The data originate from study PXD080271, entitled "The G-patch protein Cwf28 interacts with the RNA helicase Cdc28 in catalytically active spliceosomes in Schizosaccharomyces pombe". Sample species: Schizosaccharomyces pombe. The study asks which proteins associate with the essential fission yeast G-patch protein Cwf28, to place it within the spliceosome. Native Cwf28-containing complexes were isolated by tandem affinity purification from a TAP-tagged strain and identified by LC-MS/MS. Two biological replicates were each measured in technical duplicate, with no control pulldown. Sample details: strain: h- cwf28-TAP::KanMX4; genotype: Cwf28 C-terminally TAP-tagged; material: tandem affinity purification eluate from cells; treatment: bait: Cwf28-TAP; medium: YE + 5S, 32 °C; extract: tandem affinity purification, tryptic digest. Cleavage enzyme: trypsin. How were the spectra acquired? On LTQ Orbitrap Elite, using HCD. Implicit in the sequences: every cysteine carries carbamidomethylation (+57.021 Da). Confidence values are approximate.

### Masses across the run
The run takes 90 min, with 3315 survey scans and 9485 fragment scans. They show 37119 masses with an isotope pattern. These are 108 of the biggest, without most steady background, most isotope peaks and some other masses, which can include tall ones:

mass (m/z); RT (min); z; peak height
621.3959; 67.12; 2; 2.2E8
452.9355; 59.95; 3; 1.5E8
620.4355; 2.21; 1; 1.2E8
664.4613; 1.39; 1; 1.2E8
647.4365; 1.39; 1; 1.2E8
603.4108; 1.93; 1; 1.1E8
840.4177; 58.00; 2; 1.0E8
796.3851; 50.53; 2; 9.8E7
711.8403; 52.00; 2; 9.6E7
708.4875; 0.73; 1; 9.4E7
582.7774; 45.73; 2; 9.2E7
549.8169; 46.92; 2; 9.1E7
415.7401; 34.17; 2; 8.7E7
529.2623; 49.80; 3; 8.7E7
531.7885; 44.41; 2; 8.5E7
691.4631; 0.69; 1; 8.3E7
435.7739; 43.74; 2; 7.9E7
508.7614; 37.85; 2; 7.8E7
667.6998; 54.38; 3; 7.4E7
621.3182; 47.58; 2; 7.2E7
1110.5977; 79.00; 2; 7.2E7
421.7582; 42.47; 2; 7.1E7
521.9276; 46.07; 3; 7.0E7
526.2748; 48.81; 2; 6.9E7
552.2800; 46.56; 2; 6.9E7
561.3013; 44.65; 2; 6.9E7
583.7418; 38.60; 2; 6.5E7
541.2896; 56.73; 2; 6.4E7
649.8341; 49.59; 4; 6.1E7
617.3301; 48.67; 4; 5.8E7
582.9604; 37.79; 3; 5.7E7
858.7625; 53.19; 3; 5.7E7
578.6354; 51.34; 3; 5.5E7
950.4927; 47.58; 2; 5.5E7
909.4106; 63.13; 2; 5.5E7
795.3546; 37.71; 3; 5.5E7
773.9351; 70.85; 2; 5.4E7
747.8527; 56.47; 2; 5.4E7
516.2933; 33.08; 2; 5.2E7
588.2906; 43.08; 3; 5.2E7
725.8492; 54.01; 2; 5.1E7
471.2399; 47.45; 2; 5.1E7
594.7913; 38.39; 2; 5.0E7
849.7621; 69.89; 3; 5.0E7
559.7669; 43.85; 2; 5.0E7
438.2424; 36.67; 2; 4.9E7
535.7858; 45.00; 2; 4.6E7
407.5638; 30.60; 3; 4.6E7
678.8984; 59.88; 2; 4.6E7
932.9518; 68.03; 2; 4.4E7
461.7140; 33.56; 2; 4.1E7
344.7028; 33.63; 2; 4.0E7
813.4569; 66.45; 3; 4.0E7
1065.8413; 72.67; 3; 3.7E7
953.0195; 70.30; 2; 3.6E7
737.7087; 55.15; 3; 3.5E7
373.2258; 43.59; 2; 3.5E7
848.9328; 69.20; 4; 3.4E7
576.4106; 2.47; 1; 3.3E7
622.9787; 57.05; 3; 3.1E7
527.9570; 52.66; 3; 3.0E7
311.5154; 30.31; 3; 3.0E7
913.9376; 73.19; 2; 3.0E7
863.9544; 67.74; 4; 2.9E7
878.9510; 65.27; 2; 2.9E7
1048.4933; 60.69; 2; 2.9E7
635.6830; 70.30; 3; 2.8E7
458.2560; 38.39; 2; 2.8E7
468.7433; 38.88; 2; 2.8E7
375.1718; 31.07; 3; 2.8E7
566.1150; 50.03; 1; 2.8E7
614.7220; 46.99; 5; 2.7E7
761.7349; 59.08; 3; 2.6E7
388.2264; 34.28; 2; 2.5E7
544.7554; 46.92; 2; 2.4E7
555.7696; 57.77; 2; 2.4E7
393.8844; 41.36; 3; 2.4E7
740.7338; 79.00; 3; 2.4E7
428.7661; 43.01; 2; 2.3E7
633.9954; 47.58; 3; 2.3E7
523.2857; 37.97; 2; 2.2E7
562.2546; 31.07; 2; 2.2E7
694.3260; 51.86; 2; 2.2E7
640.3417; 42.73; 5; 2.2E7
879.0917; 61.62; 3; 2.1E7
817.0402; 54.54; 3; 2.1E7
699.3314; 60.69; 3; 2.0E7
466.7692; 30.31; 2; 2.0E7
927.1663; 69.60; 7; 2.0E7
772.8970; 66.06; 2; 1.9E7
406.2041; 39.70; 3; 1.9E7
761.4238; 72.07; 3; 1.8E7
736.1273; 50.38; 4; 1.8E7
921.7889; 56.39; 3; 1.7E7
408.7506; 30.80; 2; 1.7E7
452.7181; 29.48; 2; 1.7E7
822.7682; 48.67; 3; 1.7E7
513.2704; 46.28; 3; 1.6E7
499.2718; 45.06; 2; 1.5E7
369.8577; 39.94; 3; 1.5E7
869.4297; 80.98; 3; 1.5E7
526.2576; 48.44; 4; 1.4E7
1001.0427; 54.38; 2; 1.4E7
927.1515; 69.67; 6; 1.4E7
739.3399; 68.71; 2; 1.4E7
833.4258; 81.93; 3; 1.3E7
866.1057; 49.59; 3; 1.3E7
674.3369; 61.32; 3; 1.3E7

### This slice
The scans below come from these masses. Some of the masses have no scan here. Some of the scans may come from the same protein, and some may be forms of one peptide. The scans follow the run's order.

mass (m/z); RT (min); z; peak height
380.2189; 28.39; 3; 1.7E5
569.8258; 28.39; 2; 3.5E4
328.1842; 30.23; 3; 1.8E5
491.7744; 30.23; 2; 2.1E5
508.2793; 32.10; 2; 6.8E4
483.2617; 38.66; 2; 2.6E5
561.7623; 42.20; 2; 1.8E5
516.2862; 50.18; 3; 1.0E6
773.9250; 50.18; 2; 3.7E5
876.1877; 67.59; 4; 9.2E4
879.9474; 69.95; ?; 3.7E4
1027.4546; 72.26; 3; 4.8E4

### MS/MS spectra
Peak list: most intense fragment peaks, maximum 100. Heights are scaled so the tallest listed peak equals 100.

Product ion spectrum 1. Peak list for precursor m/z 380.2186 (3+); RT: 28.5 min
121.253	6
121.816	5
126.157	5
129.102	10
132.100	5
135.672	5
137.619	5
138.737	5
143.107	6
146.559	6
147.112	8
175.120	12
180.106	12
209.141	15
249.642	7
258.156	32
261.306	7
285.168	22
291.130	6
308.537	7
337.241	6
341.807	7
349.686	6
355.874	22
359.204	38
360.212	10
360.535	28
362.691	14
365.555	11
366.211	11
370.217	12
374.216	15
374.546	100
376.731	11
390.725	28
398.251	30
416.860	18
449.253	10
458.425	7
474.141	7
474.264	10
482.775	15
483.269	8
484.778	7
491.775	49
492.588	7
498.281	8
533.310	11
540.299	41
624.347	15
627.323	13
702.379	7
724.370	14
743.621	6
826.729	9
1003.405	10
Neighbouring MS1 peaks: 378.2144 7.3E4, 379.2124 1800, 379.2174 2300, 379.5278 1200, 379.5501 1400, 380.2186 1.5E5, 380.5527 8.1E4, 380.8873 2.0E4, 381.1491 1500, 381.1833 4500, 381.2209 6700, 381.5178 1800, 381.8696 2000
Fragment annotation:
175.120  y(1)
359.204  y(3)
180.106  y(3)²⁺
258.156  y(4)²⁺
491.775  y(8)²⁺
285.168  b(2)
398.251  b(3)
624.347  b(5)
390.725  b(6)²⁺
482.775  b(8)²⁺
498.281  y(4)-NH3
249.642  y(4)-NH3²⁺
627.323  y(5)-NH3
724.370  y(6)-NH3
362.691  y(6)-NH3²⁺
483.269  y(8)-NH3²⁺
474.264  b(8)-NH3²⁺
374.216  p-H2O³⁺
374.546  p-NH3³⁺
Peptide call: RQLPERPSR, very high
Protein: Large ribosomal subunit protein eL36A (rpl3601, Q92365) (or a close relative)

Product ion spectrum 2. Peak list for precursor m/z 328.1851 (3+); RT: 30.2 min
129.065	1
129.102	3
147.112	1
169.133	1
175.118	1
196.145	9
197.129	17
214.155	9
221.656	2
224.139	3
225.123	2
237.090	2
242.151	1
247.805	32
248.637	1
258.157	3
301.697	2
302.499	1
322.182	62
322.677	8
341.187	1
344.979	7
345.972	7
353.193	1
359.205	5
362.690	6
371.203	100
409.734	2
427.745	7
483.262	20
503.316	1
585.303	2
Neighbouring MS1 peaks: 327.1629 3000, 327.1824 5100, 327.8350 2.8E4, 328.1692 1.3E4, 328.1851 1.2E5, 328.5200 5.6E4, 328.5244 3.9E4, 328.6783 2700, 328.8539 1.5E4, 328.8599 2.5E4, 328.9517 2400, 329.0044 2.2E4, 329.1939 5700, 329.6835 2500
Against scan 1, this peptide measures about 156.10 Da lighter. The peaks in common include that scan's y(1), y(3) and y(4)²⁺. Shifted by that mass: that scan's b(3) to 242.151 (b(2) here).
Fragment annotation:
175.118  y(1)
359.205  y(3)
258.157  y(4)²⁺
322.677  y(5)²⁺
371.203  y(6)²⁺
247.805  y(6)³⁺
427.745  y(7)²⁺
242.151  b(2)
341.187  y(3)-H2O
362.690  y(6)-NH3²⁺
224.139  b(2)-H2O
225.123  b(2)-NH3
214.155  a(2)
322.182  p-H2O³⁺
Peptide call: QLPERPSR, very high
Protein: Large ribosomal subunit protein eL36A (rpl3601, Q92365) (or a close relative)

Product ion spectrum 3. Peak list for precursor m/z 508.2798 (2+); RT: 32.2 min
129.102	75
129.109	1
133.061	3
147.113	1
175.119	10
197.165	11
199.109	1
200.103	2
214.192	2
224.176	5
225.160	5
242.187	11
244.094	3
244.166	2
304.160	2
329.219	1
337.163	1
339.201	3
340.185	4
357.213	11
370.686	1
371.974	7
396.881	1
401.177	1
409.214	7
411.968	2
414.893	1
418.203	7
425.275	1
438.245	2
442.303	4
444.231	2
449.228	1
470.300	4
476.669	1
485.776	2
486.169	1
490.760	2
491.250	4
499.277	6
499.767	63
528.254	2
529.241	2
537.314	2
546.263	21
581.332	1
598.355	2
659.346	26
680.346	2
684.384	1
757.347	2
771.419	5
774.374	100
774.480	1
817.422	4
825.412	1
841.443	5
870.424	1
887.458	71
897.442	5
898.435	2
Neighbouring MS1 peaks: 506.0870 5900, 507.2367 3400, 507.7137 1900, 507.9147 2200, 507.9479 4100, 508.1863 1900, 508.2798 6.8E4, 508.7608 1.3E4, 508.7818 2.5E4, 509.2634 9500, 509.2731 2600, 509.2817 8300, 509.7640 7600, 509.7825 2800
Fragment annotation:
175.119  y(1)
304.160  y(2)
418.203  y(3)
546.263  y(4)
659.346  y(5)
774.374  y(6)
887.458  y(7)
444.231  y(7)²⁺
242.187  b(2)
357.213  b(3)
470.300  b(4)
598.355  b(5)
841.443  b(7)
401.177  y(3)-NH3
528.254  y(4)-H2O
529.241  y(4)-NH3
757.347  y(6)-NH3
870.424  y(7)-NH3
224.176  b(2)-H2O
225.160  b(2)-NH3
339.201  b(3)-H2O
340.185  b(3)-NH3
581.332  b(5)-NH3
214.192  a(2)
329.219  a(3)
442.303  a(4)
499.277  p-H2O²⁺
499.767  p-NH3²⁺
244.094  int NE
Peptide call: KLDIQNER, very high
Protein: Serine/threonine-protein phosphatase 2B catalytic subunit (ppb1, Q12705)

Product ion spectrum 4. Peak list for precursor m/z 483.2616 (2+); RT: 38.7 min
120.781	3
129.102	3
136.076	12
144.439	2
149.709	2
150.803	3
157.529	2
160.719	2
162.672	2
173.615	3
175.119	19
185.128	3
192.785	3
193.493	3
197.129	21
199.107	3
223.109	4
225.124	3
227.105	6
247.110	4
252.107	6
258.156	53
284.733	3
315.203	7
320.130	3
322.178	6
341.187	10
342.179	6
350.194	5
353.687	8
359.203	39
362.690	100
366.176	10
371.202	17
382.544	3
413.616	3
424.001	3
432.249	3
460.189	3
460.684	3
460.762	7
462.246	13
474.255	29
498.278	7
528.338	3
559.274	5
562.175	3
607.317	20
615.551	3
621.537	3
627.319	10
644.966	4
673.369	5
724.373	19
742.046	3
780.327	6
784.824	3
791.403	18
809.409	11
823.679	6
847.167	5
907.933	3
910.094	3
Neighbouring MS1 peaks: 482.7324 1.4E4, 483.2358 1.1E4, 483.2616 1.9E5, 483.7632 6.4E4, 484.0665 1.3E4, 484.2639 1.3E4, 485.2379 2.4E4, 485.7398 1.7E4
Compared with scan 2, this peptide measures about 17.02 Da lighter. Shared peaks include scan 2's y(1), y(3), y(4)²⁺ and y(6)²⁺. Moved by the same mass: that scan's b(2) to 225.124.
Fragment annotation:
175.119  y(1)
359.203  y(3)
258.156  y(4)²⁺
371.202  y(6)²⁺
225.124  b(2)
322.178  b(3)
607.317  b(5)
791.403  b(7)
341.187  y(3)-H2O
342.179  y(3)-NH3
498.278  y(4)-NH3
627.319  y(5)-NH3
724.373  y(6)-NH3
362.690  y(6)-NH3²⁺
197.129  a(2)
474.255  p-H2O²⁺
199.107  int PE-CO
227.105  int PE
Peptide call: [-17.0265]-QLPERPSR, high
Protein: Large ribosomal subunit protein eL36A (rpl3601, Q92365) (or a close relative)

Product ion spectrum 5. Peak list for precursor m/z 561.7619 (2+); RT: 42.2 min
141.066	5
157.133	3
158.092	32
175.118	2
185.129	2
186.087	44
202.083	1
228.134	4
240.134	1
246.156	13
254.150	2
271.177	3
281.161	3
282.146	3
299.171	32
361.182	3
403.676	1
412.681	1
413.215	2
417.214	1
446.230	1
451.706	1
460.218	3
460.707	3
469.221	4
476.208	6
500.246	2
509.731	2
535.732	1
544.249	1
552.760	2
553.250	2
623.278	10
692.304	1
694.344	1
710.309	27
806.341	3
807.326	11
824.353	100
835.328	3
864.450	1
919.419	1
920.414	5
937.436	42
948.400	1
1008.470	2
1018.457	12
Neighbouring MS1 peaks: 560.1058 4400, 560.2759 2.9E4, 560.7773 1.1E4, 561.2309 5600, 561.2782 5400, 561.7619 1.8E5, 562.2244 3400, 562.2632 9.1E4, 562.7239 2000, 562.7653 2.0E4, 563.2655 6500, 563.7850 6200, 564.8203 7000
Fragment annotation:
175.118  y(1)
246.156  y(2)
361.182  y(3)
476.208  y(4)
623.278  y(5)
710.309  y(6)
824.353  y(7)
412.681  y(7)²⁺
937.436  y(8)
469.221  y(8)²⁺
1008.470  y(9)
186.087  b(2)
299.171  b(3)
413.215  b(4)
500.246  b(5)
948.400  b(9)
692.304  y(6)-H2O
806.341  y(7)-H2O
807.326  y(7)-NH3
403.676  y(7)-H2O²⁺
919.419  y(8)-H2O
920.414  y(8)-NH3
460.218  y(8)-H2O²⁺
460.707  y(8)-NH3²⁺
281.161  b(3)-H2O
282.146  b(3)-NH3
158.092  a(2)
271.177  a(3)
552.760  p-H2O²⁺
553.250  p-NH3²⁺
157.133  int AI-CO
185.129  int AI
202.083  int NS
228.134  int IN
Peptide call: NAINSFDDAR, very high
Protein: Serine/threonine-protein phosphatase 2B catalytic subunit (ppb1, Q12705)

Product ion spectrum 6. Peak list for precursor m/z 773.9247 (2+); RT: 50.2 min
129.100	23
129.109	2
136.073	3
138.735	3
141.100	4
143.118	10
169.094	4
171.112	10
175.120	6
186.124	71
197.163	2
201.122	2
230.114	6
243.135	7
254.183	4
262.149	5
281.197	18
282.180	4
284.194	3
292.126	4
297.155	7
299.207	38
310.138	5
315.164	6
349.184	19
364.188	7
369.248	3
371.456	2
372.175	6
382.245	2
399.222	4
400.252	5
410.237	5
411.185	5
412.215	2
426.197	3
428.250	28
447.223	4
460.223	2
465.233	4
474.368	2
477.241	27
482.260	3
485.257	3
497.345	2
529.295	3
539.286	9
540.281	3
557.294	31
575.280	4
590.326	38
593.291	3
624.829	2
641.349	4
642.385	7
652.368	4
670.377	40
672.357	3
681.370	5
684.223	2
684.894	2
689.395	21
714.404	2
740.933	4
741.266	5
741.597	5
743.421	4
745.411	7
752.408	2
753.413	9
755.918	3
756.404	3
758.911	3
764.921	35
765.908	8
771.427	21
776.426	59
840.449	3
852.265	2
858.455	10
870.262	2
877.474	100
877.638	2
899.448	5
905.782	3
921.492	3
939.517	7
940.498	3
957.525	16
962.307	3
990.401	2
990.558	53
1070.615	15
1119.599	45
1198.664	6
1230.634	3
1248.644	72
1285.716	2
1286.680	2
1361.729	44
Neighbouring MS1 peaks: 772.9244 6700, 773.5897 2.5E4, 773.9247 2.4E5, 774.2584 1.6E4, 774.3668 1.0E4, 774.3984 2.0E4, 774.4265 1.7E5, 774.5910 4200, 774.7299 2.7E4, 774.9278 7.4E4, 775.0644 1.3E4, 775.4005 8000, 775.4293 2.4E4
Fragment annotation:
175.120  y(1)
262.149  y(2)
349.184  y(3)
477.241  y(4)
590.326  y(5)
689.395  y(6)
776.426  y(7)
877.474  y(8)
990.558  y(9)
1119.599  y(10)
1248.644  y(11)
624.829  y(11)²⁺
1361.729  y(12)
681.370  y(12)²⁺
745.411  y(13)²⁺
186.124  b(2)
299.207  b(3)
428.250  b(4)
557.294  b(5)
670.377  b(6)
771.427  b(7)
858.455  b(8)
957.525  b(9)
1070.615  b(10)
1198.664  b(11)
1230.634  y(11)-H2O
281.197  b(3)-H2O
282.180  b(3)-NH3
410.237  b(4)-H2O
539.286  b(5)-H2O
652.368  b(6)-H2O
753.413  b(7)-H2O
840.449  b(8)-H2O
939.517  b(9)-H2O
940.498  b(9)-NH3
529.295  a(5)
642.385  a(6)
764.921  p-H2O²⁺
243.135  int IE
372.175  int IEE
485.257  int IEEL
Peptide call: GKIEELTSVIQSSR, very high
Protein: Large ribosomal subunit protein eL36A (rpl3601, Q92365) (or a close relative)

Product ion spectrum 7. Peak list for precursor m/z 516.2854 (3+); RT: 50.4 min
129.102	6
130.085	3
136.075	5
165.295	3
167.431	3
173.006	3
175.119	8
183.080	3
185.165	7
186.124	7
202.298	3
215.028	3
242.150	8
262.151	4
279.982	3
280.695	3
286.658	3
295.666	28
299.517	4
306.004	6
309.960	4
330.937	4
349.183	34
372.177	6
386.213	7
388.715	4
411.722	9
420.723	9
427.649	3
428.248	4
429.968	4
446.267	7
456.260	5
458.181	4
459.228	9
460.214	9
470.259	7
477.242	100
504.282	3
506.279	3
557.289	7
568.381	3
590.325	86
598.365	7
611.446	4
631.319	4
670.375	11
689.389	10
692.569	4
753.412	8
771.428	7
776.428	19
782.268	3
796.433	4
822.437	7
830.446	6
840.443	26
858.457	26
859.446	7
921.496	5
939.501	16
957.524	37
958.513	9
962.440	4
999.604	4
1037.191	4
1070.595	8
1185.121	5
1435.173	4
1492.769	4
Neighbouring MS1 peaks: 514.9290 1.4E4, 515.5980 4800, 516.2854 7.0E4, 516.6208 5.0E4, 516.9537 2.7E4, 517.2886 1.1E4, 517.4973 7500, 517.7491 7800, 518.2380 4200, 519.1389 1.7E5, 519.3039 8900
The same neutral mass as scan 6, in a different charge state and at about the same time. Recurring here: that scan's b(10), y(1), y(2), y(3), y(4), y(5), y(6) and y(7).
Fragment annotation:
175.119  y(1)
262.151  y(2)
349.183  y(3)
477.242  y(4)
590.325  y(5)
295.666  y(5)²⁺
689.389  y(6)
776.428  y(7)
388.715  y(7)²⁺
186.124  b(2)
428.248  b(4)
557.289  b(5)
670.375  b(6)
771.428  b(7)
386.213  b(7)²⁺
858.457  b(8)
957.524  b(9)
1070.595  b(10)
459.228  y(4)-H2O
460.214  y(4)-NH3
286.658  y(5)-H2O²⁺
753.412  b(7)-H2O
840.443  b(8)-H2O
420.723  b(8)-H2O²⁺
939.501  b(9)-H2O
470.259  b(9)-H2O²⁺
242.150  int IQ
372.177  int IEE
Peptide call: GKIEELTSVIQSSR, very high
Protein: Large ribosomal subunit protein eL36A (rpl3601, Q92365) (or a close relative)

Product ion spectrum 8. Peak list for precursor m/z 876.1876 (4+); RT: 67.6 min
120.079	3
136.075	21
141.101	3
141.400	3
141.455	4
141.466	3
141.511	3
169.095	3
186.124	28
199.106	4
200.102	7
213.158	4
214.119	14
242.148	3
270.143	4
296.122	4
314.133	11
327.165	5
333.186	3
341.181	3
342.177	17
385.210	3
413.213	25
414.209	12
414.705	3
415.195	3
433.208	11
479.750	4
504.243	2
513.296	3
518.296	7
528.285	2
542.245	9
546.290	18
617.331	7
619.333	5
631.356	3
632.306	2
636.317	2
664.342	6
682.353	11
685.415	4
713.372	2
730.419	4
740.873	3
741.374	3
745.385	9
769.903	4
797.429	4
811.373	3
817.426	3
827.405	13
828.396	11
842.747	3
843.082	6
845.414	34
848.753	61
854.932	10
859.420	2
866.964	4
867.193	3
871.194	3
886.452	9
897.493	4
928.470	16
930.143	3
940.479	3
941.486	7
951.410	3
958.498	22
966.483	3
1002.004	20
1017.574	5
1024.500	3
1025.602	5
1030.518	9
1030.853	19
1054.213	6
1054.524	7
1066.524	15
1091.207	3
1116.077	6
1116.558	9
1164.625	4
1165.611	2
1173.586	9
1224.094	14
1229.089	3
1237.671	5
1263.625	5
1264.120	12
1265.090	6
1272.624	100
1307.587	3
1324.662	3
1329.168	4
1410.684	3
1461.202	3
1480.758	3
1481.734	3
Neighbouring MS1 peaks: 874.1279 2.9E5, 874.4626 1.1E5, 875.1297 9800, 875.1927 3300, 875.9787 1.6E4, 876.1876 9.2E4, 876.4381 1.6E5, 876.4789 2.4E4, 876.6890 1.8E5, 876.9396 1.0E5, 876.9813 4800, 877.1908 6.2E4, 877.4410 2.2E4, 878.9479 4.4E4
Fragment annotation:
685.415  y(5)
897.493  y(7)
1025.602  y(8)
513.296  y(8)²⁺
1237.671  y(10)
619.333  y(10)²⁺
1480.758  y(12)
740.873  y(12)²⁺
797.429  y(13)²⁺
854.932  y(14)²⁺
928.470  y(15)²⁺
1002.004  y(16)²⁺
1066.524  y(17)²⁺
1116.077  y(18)²⁺
1173.586  y(19)²⁺
1224.094  y(20)²⁺
1272.624  y(21)²⁺
848.753  y(21)³⁺
1329.168  y(22)²⁺
886.452  y(22)³⁺
1410.684  y(23)²⁺
1461.202  y(24)²⁺
1030.518  y(26)³⁺
214.119  b(2)
342.177  b(3)
413.213  b(4)
682.353  b(7)
845.414  b(8)
958.498  b(9)
1263.625  y(21)-H2O²⁺
1264.120  y(21)-NH3²⁺
664.342  b(7)-H2O
827.405  b(8)-H2O
828.396  b(8)-NH3
940.479  b(9)-H2O
941.486  b(9)-NH3
1481.734  b(14)-H2O
186.124  a(2)
817.426  a(8)
141.101  int AP-CO
169.095  int AP
199.106  int PT
200.102  int QA
270.143  int PAT
296.122  int PTD-H2O
314.133  int PTD
341.181  int PDK
433.208  int PATY
542.245  int PTDVE
546.290  int PATYI
120.079  immonium F
136.075  immonium Y
741.374  y(12)²⁺ 13C
1030.853  y(26)³⁺ 13C
Peptide call: NVQAPATYIPTDVEFFDINEPDKPDLHFLR, very high
Protein: Serine/threonine-protein phosphatase 2B catalytic subunit (ppb1, Q12705)
Probably co-isolated: VILTCFSTVVNALGTR (2+), giving b(2) 213.158, y(3) 333.186, y(6) 631.356, y(7) 730.419, y(10) 1017.574, y(12) 1324.662

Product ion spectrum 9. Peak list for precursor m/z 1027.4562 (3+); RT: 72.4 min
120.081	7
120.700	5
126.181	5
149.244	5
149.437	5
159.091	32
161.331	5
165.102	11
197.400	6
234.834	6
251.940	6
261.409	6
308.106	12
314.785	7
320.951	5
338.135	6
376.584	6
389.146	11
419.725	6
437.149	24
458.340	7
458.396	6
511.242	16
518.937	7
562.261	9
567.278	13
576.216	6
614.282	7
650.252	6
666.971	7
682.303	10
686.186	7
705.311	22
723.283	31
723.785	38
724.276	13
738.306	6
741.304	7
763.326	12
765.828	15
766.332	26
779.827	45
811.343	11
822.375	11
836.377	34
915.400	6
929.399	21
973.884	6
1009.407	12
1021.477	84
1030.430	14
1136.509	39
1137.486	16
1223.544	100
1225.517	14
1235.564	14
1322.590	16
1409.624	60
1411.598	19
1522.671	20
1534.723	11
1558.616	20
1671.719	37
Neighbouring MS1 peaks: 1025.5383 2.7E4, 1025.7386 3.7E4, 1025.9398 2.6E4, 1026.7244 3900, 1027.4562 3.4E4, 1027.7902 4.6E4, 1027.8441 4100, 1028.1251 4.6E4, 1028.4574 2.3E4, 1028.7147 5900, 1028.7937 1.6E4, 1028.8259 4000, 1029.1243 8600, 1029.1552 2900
Fragment annotation:
567.278  y(5)
682.303  y(6)
811.343  y(7)
1021.477  y(9)
511.242  y(9)²⁺
1136.509  y(10)
1223.544  y(11)
1409.624  y(12)
705.311  y(12)²⁺
1322.590  y(23)²⁺
308.106  b(2)
437.149  b(3)
723.283  b(12)²⁺
779.827  b(13)²⁺
1671.719  b(14)
836.377  b(14)²⁺
929.399  b(15)²⁺
1030.430  b(17)²⁺
389.146  int CDL
120.081  immonium F
159.091  immonium W
723.785  b(12)²⁺ 13C
Peptide call: FCEPPTHGLMCDLLWSDPLEDFGSEK, high
Protein: Serine/threonine-protein phosphatase 2B catalytic subunit (ppb1, Q12705)

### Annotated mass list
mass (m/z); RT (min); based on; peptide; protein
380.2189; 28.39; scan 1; RQLPERPSR; rpl3601 (or a close relative)
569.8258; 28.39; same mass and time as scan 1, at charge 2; RQLPERPSR; rpl3601 (or a close relative)
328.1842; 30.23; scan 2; QLPERPSR; rpl3601 (or a close relative)
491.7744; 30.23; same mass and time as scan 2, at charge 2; QLPERPSR; rpl3601 (or a close relative)
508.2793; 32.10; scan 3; KLDIQNER; ppb1
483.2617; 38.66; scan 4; [-17.0265]-QLPERPSR; rpl3601 (or a close relative)
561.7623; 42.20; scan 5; NAINSFDDAR; ppb1
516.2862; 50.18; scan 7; GKIEELTSVIQSSR; rpl3601 (or a close relative)
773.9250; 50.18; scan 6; GKIEELTSVIQSSR; rpl3601 (or a close relative)
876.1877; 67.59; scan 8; NVQAPATYIPTDVEFFDINEPDKPDLHFLR; ppb1
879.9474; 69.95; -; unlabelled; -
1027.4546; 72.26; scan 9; FCEPPTHGLMCDLLWSDPLEDFGSEK; ppb1

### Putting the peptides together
- Scans 1, 2, 4, 6 and 7: 3 peptides of Large ribosomal subunit protein eL36A (rpl3601, Q92365). These scans cover residues 18-26 and 83-96 of its 99 residues. Each could also come from a close relative.
- Scans 3, 5, 8 and 9: 4 peptides of Serine/threonine-protein phosphatase 2B catalytic subunit (ppb1, Q12705). These scans cover residues 47-76, 247-272 and 494-511 of its 554 residues.